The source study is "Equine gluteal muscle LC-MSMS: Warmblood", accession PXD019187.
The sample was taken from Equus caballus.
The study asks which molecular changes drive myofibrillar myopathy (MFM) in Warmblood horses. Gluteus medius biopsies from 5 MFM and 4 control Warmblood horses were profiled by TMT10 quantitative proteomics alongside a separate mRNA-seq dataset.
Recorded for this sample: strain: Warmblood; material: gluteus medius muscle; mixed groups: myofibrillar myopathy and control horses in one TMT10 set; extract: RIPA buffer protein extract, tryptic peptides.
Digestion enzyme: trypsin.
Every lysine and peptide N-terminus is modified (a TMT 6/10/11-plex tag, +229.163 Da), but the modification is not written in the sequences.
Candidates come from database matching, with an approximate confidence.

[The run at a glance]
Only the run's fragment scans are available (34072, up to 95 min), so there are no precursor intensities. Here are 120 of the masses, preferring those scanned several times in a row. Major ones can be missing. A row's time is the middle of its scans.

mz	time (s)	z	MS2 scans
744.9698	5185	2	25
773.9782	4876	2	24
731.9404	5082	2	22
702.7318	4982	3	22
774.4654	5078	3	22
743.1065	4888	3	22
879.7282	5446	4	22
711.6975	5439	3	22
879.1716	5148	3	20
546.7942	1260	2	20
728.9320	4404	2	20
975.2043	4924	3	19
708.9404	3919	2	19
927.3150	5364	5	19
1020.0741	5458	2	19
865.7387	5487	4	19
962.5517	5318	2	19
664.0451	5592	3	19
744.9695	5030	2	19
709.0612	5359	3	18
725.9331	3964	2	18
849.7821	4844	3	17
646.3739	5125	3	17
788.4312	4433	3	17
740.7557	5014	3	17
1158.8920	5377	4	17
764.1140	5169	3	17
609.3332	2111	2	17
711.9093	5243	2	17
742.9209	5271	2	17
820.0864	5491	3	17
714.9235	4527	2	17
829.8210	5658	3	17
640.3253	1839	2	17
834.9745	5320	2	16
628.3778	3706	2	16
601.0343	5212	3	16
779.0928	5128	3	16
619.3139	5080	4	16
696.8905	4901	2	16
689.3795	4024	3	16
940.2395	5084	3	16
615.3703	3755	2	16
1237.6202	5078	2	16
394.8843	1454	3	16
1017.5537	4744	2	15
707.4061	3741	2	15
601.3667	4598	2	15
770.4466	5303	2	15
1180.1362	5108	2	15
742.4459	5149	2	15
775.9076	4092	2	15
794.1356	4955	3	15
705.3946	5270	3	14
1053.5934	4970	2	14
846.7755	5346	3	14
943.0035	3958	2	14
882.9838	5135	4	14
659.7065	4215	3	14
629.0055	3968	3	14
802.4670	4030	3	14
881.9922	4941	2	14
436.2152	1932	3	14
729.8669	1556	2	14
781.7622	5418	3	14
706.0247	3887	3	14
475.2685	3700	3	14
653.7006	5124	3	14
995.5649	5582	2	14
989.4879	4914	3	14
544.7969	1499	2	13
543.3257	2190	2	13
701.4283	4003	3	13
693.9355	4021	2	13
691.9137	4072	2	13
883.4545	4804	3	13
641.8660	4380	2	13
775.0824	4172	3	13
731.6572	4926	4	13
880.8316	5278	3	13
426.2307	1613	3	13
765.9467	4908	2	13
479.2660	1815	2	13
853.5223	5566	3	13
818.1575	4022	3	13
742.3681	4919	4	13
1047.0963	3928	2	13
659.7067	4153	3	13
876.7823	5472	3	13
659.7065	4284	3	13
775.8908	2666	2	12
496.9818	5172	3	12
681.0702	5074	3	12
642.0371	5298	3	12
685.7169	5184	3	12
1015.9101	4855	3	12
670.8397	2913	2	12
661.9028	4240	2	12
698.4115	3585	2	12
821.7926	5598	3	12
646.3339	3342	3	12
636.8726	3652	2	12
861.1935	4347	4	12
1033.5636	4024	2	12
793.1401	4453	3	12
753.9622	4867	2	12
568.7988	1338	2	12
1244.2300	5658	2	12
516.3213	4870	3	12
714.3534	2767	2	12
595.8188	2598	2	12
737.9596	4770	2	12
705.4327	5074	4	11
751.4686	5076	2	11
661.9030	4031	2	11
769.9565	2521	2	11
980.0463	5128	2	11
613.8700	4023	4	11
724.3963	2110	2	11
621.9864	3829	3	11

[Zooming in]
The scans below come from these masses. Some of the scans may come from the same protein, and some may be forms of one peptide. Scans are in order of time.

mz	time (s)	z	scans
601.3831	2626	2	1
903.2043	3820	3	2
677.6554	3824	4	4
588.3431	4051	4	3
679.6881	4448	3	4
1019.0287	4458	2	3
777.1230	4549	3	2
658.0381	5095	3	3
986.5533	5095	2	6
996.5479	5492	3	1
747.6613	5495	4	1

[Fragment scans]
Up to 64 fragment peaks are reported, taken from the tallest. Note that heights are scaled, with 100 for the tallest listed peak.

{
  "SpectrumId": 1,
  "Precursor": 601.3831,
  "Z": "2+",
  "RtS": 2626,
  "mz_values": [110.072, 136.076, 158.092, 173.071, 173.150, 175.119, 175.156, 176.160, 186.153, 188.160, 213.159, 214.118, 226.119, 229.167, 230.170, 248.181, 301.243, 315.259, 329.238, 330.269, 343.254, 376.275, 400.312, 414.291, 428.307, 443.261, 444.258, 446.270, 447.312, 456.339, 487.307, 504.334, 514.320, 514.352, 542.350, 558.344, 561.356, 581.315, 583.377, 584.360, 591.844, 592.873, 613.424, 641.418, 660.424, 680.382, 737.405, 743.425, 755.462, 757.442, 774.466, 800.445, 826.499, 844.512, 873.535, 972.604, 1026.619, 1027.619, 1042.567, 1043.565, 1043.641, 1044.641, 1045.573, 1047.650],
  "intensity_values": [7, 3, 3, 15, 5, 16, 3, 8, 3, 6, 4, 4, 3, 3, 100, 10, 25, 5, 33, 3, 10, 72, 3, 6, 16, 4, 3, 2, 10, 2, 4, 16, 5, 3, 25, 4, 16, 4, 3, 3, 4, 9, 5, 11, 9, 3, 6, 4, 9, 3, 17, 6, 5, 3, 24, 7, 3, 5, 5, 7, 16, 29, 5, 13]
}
Proposed peptides:
1. VVNVNAK (99%)
From: Calsequestrin (CASQ1, A0A9L0SWM0)
Ion assignments: 230.170 = intact tag | 376.275 = y1 | 329.238 = b1 | 542.350 = b3 | 301.243 = a1 | 873.535 = y6 | 774.466 = y5 | 561.356 = y3 | 428.307 = b2 | 641.418 = b4 | 447.312 = y2 | 592.873 = parent-17^2 | 660.424 = y4 | 755.462 = b5 | 826.499 = b6 | 613.424 = a4 | 214.118 = internal VN | 757.442 = y5-17 | 400.312 = a2 | 514.352 = a3

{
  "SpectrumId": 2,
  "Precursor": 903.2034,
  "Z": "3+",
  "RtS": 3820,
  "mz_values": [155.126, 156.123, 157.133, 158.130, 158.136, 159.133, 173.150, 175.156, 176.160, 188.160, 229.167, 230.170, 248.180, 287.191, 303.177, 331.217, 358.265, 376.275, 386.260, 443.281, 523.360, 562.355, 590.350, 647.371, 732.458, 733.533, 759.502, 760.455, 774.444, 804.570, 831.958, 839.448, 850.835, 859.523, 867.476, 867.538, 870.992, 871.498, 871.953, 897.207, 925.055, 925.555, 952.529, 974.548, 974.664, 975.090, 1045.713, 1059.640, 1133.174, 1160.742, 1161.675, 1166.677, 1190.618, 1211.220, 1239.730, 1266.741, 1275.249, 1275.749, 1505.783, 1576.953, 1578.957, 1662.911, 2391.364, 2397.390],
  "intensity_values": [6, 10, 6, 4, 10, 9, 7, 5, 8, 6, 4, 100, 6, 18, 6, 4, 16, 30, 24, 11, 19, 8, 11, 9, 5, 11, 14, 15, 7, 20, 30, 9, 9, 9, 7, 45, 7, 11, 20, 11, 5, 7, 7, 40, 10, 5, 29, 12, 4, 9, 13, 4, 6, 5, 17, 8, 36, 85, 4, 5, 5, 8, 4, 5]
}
Proposed peptides:
1. GVGFGLVDSEKDAAVAKK (99%)
From: Calsequestrin (CASQ1, A0A9L0SWM0)
Ion assignments: 230.170 = intact tag | 867.538 = y10^2 | 974.548 = b8 | 376.275 = y1 | 831.958 = b12^2 | 1045.713 = y6 | 386.260 = b2 | 804.570 = y3 | 523.360 = y6^2 | 287.191 = b1 | 358.265 = a2 | 760.455 = b6 | 759.502 = y8^2 | 1161.675 = y16^2 | 1059.640 = y14^2 | 733.533 = y2 | 443.281 = b3 | 590.350 = b4 | 897.207 = parent-18^3 | 647.371 = b5 | 1160.742 = y7 | 859.523 = b7 | 562.355 = a4 | 1662.911 = b12 | 952.529 = b15^2 | 867.476 = b13^2 | 925.555 = y11^2+i | 774.444 = b11^2 | 1190.618 = b10 | 925.055 = y11^2 | 1211.220 = y17^2 | 732.458 = a6 | 1166.677 = b17^2 | 1133.174 = y15^2

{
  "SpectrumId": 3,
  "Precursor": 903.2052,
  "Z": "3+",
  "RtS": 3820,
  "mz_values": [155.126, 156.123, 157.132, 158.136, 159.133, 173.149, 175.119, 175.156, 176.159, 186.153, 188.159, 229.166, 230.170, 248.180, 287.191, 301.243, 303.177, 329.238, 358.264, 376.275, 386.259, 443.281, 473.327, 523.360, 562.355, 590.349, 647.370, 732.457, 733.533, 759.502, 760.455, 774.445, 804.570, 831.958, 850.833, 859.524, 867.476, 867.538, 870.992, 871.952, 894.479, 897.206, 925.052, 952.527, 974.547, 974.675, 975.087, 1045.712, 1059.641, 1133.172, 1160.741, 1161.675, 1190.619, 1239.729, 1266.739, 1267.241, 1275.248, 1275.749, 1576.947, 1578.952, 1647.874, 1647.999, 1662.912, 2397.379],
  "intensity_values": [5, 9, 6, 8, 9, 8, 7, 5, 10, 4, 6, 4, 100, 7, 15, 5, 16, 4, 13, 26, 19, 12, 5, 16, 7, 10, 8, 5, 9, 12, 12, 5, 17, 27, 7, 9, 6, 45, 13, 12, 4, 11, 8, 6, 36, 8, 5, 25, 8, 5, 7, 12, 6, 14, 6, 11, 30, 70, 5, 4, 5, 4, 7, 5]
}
The same precursor as scan 2 and at about the same time. Shared peaks include scan 2's y6^2, y7, y8^2, y10^2, y11^2, y14^2, y15^2 and y16^2.
Proposed peptides:
1. GVGFGLVDSEKDAAVAKK (99%)
From: Calsequestrin (CASQ1, A0A9L0SWM0)
Ion assignments: 230.170 = intact tag | 867.538 = y10^2 | 974.547 = b8 | 831.958 = b12^2 | 376.275 = y1 | 1045.712 = y6 | 386.259 = b2 | 804.570 = y3 | 523.360 = y6^2 | 287.191 = b1 | 358.264 = a2 | 1161.675 = y16^2 | 759.502 = y8^2 | 443.281 = b3 | 760.455 = b6 | 897.206 = parent-18^3 | 590.349 = b4 | 733.533 = y2 | 859.524 = b7 | 925.052 = y11^2 | 647.370 = b5 | 974.675 = y5 | 1059.641 = y14^2 | 1662.912 = b12 | 1160.741 = y7 | 562.355 = a4 | 867.476 = b13^2 | 1190.619 = b10 | 952.527 = b15^2 | 1133.172 = y15^2 | 732.457 = a6 | 774.445 = b11^2 | 894.479 = b14-17^2

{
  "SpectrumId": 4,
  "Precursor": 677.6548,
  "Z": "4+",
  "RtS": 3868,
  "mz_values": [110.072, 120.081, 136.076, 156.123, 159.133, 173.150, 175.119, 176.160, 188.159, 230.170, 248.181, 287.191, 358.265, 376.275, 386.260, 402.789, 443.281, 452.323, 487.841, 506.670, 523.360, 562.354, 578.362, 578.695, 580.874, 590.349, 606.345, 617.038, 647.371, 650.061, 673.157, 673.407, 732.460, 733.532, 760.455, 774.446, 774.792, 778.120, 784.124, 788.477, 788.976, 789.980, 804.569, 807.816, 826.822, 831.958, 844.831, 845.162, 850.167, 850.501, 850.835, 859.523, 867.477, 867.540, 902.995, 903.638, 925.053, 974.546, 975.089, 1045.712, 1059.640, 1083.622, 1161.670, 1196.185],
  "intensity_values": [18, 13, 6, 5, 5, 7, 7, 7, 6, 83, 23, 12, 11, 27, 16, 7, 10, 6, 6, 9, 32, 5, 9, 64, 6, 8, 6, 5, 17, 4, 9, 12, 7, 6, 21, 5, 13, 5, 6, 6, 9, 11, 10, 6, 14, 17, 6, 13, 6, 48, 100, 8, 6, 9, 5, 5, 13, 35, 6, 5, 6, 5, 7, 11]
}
The same neutral mass as scan 2, at another charge. The peaks in common include that scan's y1, y2, y3, y6, y6^2, y10^2, y11^2 and y14^2.
Proposed peptides:
1. GVGFGLVDSEKDAAVAKK (99%)
From: Calsequestrin (CASQ1, A0A9L0SWM0)
Ion assignments: 230.170 = intact tag | 578.695 = y10^3 | 974.546 = b8 | 523.360 = y6^2 | 376.275 = y1 | 760.455 = b6 | 831.958 = b12^2 | 647.371 = b5 | 386.260 = b2 | 925.053 = y11^2 | 120.081 = F immonium | 774.792 = y16^3 | 287.191 = b1 | 673.407 = parent-17^4 | 358.265 = a2 | 443.281 = b3 | 804.569 = y3 | 673.157 = parent-18^4 | 506.670 = y8^3 | 867.540 = y10^2 | 590.349 = b4 | 859.523 = b7 | 402.789 = y3^2 | 732.460 = a6 | 487.841 = y5^2 | 733.532 = y2 | 580.874 = y7^2 | 1059.640 = y14^2 | 807.816 = y17^3 | 867.477 = b13^2 | 452.323 = y4^2 | 774.446 = b11^2 | 1045.712 = y6 | 562.354 = a4 | 902.995 = b14^2 | 903.638 = y4 | 617.038 = y11^3 | 778.120 = b17^3 | 650.061 = y12^3

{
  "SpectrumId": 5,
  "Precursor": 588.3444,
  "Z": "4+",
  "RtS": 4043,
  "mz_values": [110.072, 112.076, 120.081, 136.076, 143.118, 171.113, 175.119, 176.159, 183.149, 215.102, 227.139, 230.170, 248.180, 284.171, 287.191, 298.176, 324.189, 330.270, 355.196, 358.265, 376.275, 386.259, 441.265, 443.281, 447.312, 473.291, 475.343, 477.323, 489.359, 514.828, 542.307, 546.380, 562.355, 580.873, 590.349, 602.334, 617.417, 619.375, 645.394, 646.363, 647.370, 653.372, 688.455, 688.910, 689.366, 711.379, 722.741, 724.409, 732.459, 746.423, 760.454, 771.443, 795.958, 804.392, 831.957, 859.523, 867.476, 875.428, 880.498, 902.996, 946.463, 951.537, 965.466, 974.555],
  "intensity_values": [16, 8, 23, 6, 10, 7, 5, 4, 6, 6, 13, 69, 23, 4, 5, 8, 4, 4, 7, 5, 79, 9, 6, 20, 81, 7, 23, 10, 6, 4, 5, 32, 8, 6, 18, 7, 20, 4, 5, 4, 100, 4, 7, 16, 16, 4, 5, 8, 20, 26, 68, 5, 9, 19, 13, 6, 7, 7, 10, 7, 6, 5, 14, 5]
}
Against scan 2, the neutral mass is about 357.24 Da lighter. Shared peaks include scan 2's b4, b5, b6, b7, b8, b12^2, b13^2 and y1. Moved by the same mass, divided by the ion's charge: scan 2's y8^2 to 580.873 (y7^2 here), y10^2 to 688.910 (y9^2 here), y11^2 to 746.423 (y10^2 here).
Proposed peptides:
1. GVGFGLVDSEKDAAVAK (99%)
From: Calsequestrin (CASQ1, A0A9L0SWM0)
Ion assignments: 647.370 = b5 | 447.312 = y2 | 376.275 = y1 | 230.170 = intact tag | 760.454 = b6 | 546.380 = y3 | 746.423 = y10^2 | 120.081 = F immonium | 732.459 = a6 | 617.417 = y4 | 443.281 = b3 | 590.349 = b4 | 689.366 = internal DSEK | 688.910 = y9^2 | 831.957 = b12^2 | 143.118 = internal GL-28 | 795.958 = y11^2 | 386.259 = b2 | 562.355 = a4 | 688.455 = y5 | 473.291 = internal KD | 867.476 = b13^2 | 171.113 = internal GL | 602.334 = internal EKD | 902.996 = b14^2 | 580.873 = y7^2 | 215.102 = internal VD | 859.523 = b7 | 287.191 = b1 | 358.265 = a2 | 974.555 = b8 | 645.394 = y8^2 | 619.375 = a5

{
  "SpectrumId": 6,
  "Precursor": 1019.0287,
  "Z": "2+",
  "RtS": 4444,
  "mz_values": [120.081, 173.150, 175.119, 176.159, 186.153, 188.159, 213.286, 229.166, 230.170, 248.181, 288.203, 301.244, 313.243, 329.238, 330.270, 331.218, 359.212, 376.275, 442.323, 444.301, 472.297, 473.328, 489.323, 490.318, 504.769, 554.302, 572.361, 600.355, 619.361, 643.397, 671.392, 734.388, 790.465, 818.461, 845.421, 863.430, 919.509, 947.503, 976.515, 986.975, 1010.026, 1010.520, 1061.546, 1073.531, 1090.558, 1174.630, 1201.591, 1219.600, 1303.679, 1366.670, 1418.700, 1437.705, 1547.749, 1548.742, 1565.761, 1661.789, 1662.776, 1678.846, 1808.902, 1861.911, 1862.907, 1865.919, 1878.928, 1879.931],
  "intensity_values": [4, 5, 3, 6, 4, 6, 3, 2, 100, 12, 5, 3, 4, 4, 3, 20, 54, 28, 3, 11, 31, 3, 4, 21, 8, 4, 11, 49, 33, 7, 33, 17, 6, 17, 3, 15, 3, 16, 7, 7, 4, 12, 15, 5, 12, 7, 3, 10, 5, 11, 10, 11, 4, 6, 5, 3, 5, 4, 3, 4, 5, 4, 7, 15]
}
Proposed peptides:
1. ELQAFENLEDENK (99%)
From: Calsequestrin (CASQ1, A0A9L0SWM0)
Ion assignments: 230.170 = intact tag | 359.212 = b1 | 600.355 = b3 | 671.392 = b4 | 619.361 = y3 | 472.297 = b2 | 376.275 = y1 | 490.318 = y2 | 331.218 = a1 | 818.461 = b5 | 734.388 = y4 | 947.503 = b6 | 1061.546 = b7 | 863.430 = y5 | 1010.520 = parent-17^2 | 1090.558 = y7 | 1366.670 = y9 | 1437.705 = y10 | 444.301 = a2 | 572.361 = a3 | 1418.700 = b10 | 1219.600 = y8 | 976.515 = y6 | 1174.630 = b8 | 643.397 = a4 | 790.465 = a5 | 1548.742 = y11-17 | 1303.679 = b9 | 1073.531 = y7-17 | 1565.761 = y11 | 1547.749 = b11 | 1678.846 = y12 | 120.081 = F immonium | 1010.026 = parent-18^2 | 919.509 = a6 | 1661.789 = b12 | 845.421 = y5-18 | 1201.591 = y8-18

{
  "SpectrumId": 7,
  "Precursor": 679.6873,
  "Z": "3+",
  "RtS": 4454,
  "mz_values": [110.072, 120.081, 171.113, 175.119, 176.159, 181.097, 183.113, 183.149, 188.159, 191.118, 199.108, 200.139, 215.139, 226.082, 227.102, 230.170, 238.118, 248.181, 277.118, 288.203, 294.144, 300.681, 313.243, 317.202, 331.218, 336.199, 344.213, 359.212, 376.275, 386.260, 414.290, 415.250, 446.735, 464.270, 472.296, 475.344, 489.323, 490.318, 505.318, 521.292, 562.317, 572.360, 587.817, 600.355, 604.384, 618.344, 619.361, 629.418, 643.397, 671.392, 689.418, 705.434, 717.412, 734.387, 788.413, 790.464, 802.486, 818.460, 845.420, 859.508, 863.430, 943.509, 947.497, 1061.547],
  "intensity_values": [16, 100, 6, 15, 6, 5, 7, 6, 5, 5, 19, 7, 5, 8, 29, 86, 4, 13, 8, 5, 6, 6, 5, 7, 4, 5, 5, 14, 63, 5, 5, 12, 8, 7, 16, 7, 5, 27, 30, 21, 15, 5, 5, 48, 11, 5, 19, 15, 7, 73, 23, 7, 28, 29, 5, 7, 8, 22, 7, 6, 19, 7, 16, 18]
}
The same neutral mass as scan 6, in a different charge state and at about the same time. Recurring here: that scan's b5, b6, b7, y1, y2, y3, y4 and y5.
Proposed peptides:
1. ELQAFENLEDENK (99%)
From: Calsequestrin (CASQ1, A0A9L0SWM0)
Ion assignments: 120.081 = F immonium | 230.170 = intact tag | 671.392 = b4 | 376.275 = y1 | 600.355 = b3 | 734.387 = y4 | 490.318 = y2 | 818.460 = b5 | 863.430 = y5 | 619.361 = y3 | 1061.547 = b7 | 472.296 = b2 | 947.497 = b6 | 359.212 = b1 | 277.118 = internal FE | 790.464 = a5 | 643.397 = a4 | 845.420 = y5-18 | 572.360 = a3 | 331.218 = a1

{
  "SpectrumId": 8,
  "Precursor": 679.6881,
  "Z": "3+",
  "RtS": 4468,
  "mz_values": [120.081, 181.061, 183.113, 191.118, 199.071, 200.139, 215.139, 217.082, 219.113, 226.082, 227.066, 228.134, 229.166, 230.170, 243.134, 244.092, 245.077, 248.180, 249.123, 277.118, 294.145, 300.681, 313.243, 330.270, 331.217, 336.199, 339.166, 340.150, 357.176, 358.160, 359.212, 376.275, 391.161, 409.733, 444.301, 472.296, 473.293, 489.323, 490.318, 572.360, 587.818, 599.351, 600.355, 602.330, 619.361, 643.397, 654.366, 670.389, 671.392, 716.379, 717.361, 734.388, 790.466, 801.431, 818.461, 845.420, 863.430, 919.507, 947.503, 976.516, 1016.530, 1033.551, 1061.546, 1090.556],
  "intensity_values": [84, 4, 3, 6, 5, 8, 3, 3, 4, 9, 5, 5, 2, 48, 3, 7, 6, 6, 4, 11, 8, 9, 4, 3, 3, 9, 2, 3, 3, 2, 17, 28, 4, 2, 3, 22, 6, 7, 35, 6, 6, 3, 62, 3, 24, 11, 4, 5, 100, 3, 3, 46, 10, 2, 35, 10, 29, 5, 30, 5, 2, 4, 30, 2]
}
The same neutral mass as scan 6, at another charge and at about the same time. Recurring here: scan 6's b7, y1, y2, y3, y4, y5, y6 and y7.
Proposed peptides:
1. ELQAFENLEDENK (99%)
From: Calsequestrin (CASQ1, A0A9L0SWM0)
Ion assignments: 671.392 = b4 | 120.081 = F immonium | 600.355 = b3 | 230.170 = intact tag | 734.388 = y4 | 490.318 = y2 | 818.461 = b5 | 1061.546 = b7 | 947.503 = b6 | 863.430 = y5 | 376.275 = y1 | 619.361 = y3 | 472.296 = b2 | 359.212 = b1 | 277.118 = internal FE | 643.397 = a4 | 845.420 = y5-18 | 790.466 = a5 | 226.082 = internal EN-18 | 200.139 = internal NL-28 | 244.092 = internal EN | 572.360 = a3 | 245.077 = internal ED | 473.293 = y2-17 | 191.118 = internal AF-28 | 227.066 = internal ED-18 | 919.507 = a6 | 228.134 = internal NL | 976.516 = y6 | 249.123 = internal FE-28 | 1033.551 = a7 | 219.113 = internal AF | 391.161 = internal FEN | 654.366 = b4-17 | 444.301 = a2 | 215.139 = internal LE-28 | 357.176 = internal ENL | 217.082 = internal ED-28 | 717.361 = y4-17 | 243.134 = internal LE | 602.330 = y3-17 | 716.379 = y4-18 | 331.217 = a1 | 340.150 = internal LED-18 | 801.431 = b5-17 | 1090.556 = y7 | 358.160 = internal LED | 339.166 = internal ENL-18

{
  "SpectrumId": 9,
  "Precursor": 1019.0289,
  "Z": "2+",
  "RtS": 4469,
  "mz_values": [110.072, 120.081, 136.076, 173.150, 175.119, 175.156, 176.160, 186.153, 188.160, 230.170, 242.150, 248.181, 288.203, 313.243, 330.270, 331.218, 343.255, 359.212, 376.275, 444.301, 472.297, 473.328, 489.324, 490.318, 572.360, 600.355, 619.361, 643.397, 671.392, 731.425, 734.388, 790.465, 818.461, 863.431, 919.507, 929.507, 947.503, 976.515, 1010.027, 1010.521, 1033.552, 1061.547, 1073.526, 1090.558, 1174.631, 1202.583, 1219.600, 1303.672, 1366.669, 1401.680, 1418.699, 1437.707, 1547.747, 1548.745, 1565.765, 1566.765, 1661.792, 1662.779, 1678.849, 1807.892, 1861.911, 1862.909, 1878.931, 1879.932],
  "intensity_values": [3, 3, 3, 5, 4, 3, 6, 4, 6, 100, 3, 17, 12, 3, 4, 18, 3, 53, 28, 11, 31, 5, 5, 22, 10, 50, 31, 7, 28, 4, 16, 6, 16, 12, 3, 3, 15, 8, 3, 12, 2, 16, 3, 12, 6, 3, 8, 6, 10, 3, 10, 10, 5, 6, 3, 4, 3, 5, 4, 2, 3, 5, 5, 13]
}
The same precursor as scan 6 and at about the same time. Recurring here: that scan's y5, y6, y7, y8, y9, y10, y11 and y12.
Proposed peptides:
1. ELQAFENLEDENK (99%)
From: Calsequestrin (CASQ1, A0A9L0SWM0)
Ion assignments: 230.170 = intact tag | 359.212 = b1 | 600.355 = b3 | 472.297 = b2 | 619.361 = y3 | 671.392 = b4 | 376.275 = y1 | 490.318 = y2 | 331.218 = a1 | 818.461 = b5 | 734.388 = y4 | 1061.547 = b7 | 947.503 = b6 | 1010.521 = parent-17^2 | 863.431 = y5 | 1090.558 = y7 | 444.301 = a2 | 1437.707 = y10 | 1366.669 = y9 | 1418.699 = b10 | 572.360 = a3 | 976.515 = y6 | 1219.600 = y8 | 643.397 = a4 | 1174.631 = b8 | 1303.672 = b9 | 790.465 = a5 | 1548.745 = y11-17 | 1547.747 = b11 | 1678.849 = y12 | 1566.765 = y11+i | 1010.027 = parent-18^2 | 1565.765 = y11 | 919.507 = a6 | 120.081 = F immonium | 1073.526 = y7-17 | 1661.792 = b12 | 1202.583 = y8-17 | 1401.680 = b10-17 | 242.150 = internal LQ | 1033.552 = a7

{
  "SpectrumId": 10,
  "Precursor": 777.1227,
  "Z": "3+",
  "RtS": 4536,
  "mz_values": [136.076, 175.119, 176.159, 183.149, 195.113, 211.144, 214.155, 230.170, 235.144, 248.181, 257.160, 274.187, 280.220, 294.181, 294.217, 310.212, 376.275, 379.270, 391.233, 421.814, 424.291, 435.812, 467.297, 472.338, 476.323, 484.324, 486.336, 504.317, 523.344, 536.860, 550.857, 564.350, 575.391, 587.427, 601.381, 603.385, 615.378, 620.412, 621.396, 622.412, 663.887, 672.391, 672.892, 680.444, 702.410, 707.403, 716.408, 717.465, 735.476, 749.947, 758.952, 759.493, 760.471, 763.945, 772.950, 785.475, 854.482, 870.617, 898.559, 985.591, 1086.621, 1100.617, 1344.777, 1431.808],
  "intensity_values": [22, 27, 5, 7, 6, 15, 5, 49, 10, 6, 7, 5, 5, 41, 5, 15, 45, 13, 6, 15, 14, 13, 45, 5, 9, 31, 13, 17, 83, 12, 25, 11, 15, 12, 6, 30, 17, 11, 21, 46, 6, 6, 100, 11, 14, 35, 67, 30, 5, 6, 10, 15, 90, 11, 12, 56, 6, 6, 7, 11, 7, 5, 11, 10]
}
Proposed peptides:
1. KLGLTEEDSIYVFK (99%)
From: Calsequestrin (CASQ1, A0A9L0SWM0)
Ion assignments: 672.892 = b8^2 | 523.344 = y2 | 716.408 = b9^2 | 785.475 = y4 | 230.170 = intact tag | 622.412 = y3 | 376.275 = y1 | 707.403 = b9-18^2 | 550.857 = b6^2 | 136.076 = Y immonium | 615.378 = b7^2 | 435.812 = b4^2 | 379.270 = b3^2 | 486.336 = b5^2 | 772.950 = b10^2 | 587.427 = b1 | 1344.777 = b8 | 763.945 = b10-18^2 | 985.591 = y6 | 1431.808 = b9 | 898.559 = y5 | 854.482 = b11^2 | 870.617 = b4 | 663.887 = b8-18^2 | 294.217 = b1^2 | 1100.617 = y7

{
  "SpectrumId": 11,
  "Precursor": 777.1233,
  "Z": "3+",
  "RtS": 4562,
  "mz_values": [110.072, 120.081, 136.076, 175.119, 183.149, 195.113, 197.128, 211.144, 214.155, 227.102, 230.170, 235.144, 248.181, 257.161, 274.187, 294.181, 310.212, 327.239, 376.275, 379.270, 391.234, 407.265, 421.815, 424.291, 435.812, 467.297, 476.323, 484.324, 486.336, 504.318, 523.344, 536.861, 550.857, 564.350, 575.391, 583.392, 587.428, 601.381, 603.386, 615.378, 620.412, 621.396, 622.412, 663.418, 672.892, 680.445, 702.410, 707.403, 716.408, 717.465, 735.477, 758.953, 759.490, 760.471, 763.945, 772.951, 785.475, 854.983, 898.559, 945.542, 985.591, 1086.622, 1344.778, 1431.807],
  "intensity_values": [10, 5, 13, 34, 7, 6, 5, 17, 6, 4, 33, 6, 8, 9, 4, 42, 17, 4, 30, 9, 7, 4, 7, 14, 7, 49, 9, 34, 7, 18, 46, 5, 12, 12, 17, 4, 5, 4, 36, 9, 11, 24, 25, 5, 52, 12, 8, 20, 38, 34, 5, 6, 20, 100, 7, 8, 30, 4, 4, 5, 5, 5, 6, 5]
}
Same precursor as scan 10 and at about the same time. Shared peaks include scan 10's b9^2, b10^2, y1, y2, y3, y4, y5 and y6.
Proposed peptides:
1. KLGLTEEDSIYVFK (99%)
From: Calsequestrin (CASQ1, A0A9L0SWM0)
Ion assignments: 672.892 = b8^2 | 523.344 = y2 | 716.408 = b9^2 | 230.170 = intact tag | 376.275 = y1 | 785.475 = y4 | 622.412 = y3 | 707.403 = b9-18^2 | 136.076 = Y immonium | 550.857 = b6^2 | 615.378 = b7^2 | 379.270 = b3^2 | 772.951 = b10^2 | 486.336 = b5^2 | 435.812 = b4^2 | 763.945 = b10-18^2 | 1344.778 = b8 | 587.428 = b1 | 120.081 = F immonium | 985.591 = y6 | 1431.807 = b9 | 898.559 = y5

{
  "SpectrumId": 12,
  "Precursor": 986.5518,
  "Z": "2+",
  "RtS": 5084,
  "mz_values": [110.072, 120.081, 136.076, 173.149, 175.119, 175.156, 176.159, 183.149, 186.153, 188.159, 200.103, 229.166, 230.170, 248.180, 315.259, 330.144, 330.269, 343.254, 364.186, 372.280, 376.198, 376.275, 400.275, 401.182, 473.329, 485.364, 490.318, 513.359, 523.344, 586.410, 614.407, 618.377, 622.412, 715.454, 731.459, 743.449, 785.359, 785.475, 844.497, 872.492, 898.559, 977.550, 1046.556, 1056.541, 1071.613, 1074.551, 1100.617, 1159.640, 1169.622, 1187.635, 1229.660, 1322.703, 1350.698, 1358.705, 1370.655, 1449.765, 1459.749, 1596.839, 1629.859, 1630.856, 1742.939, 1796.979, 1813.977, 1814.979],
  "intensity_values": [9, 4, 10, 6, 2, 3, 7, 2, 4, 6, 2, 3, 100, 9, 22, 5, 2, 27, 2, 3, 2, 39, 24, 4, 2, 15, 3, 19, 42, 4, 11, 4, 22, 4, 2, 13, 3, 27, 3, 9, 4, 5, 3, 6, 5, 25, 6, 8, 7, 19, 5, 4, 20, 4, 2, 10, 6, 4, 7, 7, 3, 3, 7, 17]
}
Against scan 10, this peptide measures about 357.26 Da lighter. Shared peaks include scan 10's y1, y2, y3, y4, y5 and y7. Shifted by that mass: scan 10's b4 to 513.359 (b3 here), b9 to 1074.551 (b8 here).
Proposed peptides:
1. LGLTEEDSIYVFK (99%)
From: Calsequestrin (CASQ1, A0A9L0SWM0)
Ion assignments: 230.170 = intact tag | 523.344 = y2 | 376.275 = y1 | 343.254 = b1 | 785.475 = y4 | 1074.551 = b8 | 400.275 = b2 | 622.412 = y3 | 315.259 = a1 | 1350.698 = b10 | 513.359 = b3 | 1187.635 = b9 | 485.364 = a3 | 743.449 = b5 | 614.407 = b4 | 1449.765 = b11 | 136.076 = Y immonium | 872.492 = b6 | 1159.640 = a9 | 1630.856 = y12+i | 1169.622 = b9-18 | 1629.859 = y12 | 1459.749 = y10 | 1056.541 = b8-18 | 1100.617 = y7 | 977.550 = parent-18^2 | 1229.660 = y8 | 1358.705 = y9 | 898.559 = y5 | 1596.839 = b12 | 715.454 = a5 | 120.081 = F immonium | 1322.703 = a10 | 586.410 = a4 | 844.497 = a6 | 372.280 = a2 | 1046.556 = a8 | 364.186 = internal SIY

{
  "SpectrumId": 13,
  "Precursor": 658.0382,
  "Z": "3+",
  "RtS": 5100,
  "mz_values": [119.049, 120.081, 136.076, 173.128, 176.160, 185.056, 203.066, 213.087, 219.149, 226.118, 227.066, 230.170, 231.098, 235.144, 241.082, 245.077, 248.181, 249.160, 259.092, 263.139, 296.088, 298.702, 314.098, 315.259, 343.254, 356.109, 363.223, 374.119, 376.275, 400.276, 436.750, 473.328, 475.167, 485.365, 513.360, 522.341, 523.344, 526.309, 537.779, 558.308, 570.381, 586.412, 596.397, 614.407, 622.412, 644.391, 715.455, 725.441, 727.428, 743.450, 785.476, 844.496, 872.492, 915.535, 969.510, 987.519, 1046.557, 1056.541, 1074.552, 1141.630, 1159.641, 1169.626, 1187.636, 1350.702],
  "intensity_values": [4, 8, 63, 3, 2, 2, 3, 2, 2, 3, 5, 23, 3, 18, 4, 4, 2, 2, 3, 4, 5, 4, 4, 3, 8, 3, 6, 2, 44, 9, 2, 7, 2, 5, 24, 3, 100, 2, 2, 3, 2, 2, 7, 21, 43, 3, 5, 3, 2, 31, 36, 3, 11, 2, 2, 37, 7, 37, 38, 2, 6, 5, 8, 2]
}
Same neutral mass as scan 12, at another charge and at about the same time. Shared peaks include scan 12's b6, b8, b9, b10, y1, y2, y3 and y4.
Proposed peptides:
1. LGLTEEDSIYVFK (99%)
From: Calsequestrin (CASQ1, A0A9L0SWM0)
Ion assignments: 523.344 = y2 | 136.076 = Y immonium | 376.275 = y1 | 622.412 = y3 | 1074.552 = b8 | 1056.541 = b8-18 | 987.519 = b7 | 785.476 = y4 | 743.450 = b5 | 513.360 = b3 | 230.170 = intact tag | 614.407 = b4 | 235.144 = internal YV-28 | 872.492 = b6 | 400.276 = b2 | 1187.636 = b9 | 120.081 = F immonium | 343.254 = b1 | 596.397 = b4-18 | 1046.557 = a8 | 1159.641 = a9 | 227.066 = internal ED-18 | 485.365 = a3 | 1169.626 = b9-18 | 715.455 = a5 | 263.139 = internal YV | 241.082 = internal EE-18 | 245.077 = internal ED | 356.109 = internal EED-18 | 231.098 = internal TE | 315.259 = a1 | 259.092 = internal EE | 844.496 = a6 | 203.066 = internal DS | 725.441 = b5-18 | 185.056 = internal DS-18 | 969.510 = b7-18 | 586.412 = a4 | 475.167 = internal TEED | 374.119 = internal EED | 1350.702 = b10 | 213.087 = internal TE-18

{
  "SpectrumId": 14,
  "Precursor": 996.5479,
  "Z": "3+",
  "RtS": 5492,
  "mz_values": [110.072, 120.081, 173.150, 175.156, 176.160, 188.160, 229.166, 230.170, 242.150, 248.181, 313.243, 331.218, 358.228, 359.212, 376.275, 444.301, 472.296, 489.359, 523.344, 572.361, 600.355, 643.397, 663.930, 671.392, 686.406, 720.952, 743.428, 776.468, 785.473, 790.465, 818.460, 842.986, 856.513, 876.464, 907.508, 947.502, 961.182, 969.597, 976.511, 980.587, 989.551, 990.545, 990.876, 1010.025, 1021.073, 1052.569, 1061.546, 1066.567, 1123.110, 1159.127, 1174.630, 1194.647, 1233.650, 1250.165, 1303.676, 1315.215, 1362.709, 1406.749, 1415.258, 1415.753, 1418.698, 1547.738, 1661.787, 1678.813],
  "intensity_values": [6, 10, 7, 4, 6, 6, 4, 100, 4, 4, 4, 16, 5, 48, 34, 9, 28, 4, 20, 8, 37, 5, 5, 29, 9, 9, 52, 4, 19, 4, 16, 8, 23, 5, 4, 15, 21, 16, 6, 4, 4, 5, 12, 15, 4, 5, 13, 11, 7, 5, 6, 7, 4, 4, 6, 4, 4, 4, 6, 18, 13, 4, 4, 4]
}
Relative to scan 9, the neutral mass is about 950.58 Da heavier. Recurring here: that scan's b6, b7, b8, b9, b10, b11, b12 and y1.
Proposed peptides:
1. ELQAFENLEDENKLIGYFK (99%)
From: Calsequestrin (CASQ1, A0A9L0SWM0)
Ion assignments: 230.170 = intact tag | 743.428 = y4 | 359.212 = b1 | 600.355 = b3 | 376.275 = y1 | 671.392 = b4 | 472.296 = b2 | 856.513 = y5 | 523.344 = y2 | 785.473 = y9^2 | 818.460 = b5 | 331.218 = a1 | 969.597 = y6 | 1010.025 = b13^2 | 947.502 = b6 | 1061.546 = b7 | 1418.698 = b10 | 990.876 = parent-17^3 | 1066.567 = b14^2 | 120.081 = F immonium | 720.952 = y8^2 | 686.406 = y3 | 444.301 = a2 | 572.361 = a3 | 842.986 = y10^2 | 1194.647 = y16^2 | 1123.110 = b15^2 | 1303.676 = b9 | 1174.630 = b8 | 663.930 = y7^2 | 1159.127 = y15^2 | 990.545 = parent-18^3 | 643.397 = a4 | 1021.073 = y13^2 | 790.465 = a5 | 1661.787 = b12 | 242.150 = internal LQ | 907.508 = y11^2 | 1547.738 = b11 | 1315.215 = y18^2 | 776.468 = y9-18^2 | 1250.165 = y17-17^2

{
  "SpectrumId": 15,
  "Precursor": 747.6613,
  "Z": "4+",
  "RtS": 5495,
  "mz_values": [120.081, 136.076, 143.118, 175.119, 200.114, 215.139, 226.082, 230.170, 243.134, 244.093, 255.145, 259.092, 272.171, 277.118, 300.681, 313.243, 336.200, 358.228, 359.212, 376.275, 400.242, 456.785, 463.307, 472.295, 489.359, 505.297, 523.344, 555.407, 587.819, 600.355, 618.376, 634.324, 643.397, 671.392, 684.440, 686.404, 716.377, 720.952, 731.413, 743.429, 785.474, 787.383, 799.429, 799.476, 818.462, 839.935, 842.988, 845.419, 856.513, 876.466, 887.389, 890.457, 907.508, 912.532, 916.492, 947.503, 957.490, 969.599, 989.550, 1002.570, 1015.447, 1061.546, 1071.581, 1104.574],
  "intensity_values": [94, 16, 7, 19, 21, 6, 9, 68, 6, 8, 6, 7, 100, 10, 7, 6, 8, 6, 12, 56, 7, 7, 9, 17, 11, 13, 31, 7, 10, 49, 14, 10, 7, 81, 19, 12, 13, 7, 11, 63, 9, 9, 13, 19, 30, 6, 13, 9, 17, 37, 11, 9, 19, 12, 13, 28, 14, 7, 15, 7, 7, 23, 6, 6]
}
The same neutral mass as scan 14, at another charge and at about the same time. Shared peaks include scan 14's y3, y4, y5, y6, y8^2, y9^2, y10^2 and y11^2.
Proposed peptides:
1. ELQAFENLEDENKLIGYFK (99%)
From: Calsequestrin (CASQ1, A0A9L0SWM0)
Ion assignments: 120.081 = F immonium | 671.392 = b4 | 230.170 = intact tag | 743.429 = y4 | 376.275 = y1 | 600.355 = b3 | 523.344 = y2 | 818.462 = b5 | 947.503 = b6 | 1061.546 = b7 | 907.508 = y11^2 | 856.513 = y5 | 472.295 = b2 | 136.076 = Y immonium | 842.988 = y10^2 | 716.377 = internal DENK | 686.404 = y3 | 359.212 = b1 | 277.118 = internal FE | 226.082 = internal EN-18 | 785.474 = y9^2 | 244.093 = internal EN | 720.952 = y8^2 | 969.599 = y6 | 643.397 = a4 | 215.139 = internal LE-28 | 243.134 = internal LE

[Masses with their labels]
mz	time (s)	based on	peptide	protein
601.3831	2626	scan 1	VVNVNAK	CASQ1
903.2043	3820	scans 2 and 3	GVGFGLVDSEKDAAVAKK	CASQ1
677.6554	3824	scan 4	GVGFGLVDSEKDAAVAKK	CASQ1
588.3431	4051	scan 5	GVGFGLVDSEKDAAVAK	CASQ1
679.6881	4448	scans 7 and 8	ELQAFENLEDENK	CASQ1
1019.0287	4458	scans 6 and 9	ELQAFENLEDENK	CASQ1
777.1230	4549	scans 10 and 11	KLGLTEEDSIYVFK	CASQ1
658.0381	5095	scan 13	LGLTEEDSIYVFK	CASQ1
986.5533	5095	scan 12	LGLTEEDSIYVFK	CASQ1
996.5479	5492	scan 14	ELQAFENLEDENKLIGYFK	CASQ1
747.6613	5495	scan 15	ELQAFENLEDENKLIGYFK	CASQ1

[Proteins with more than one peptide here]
- Scans 1, 2, 3, 4, 5, 6, 7, 8, 9, 10, 11, 12, 13, 14 and 15: 7 peptides of Calsequestrin (CASQ1, A0A9L0SWM0). These scans cover residues 49-55, 103-133 and 169-187 of its 396 residues.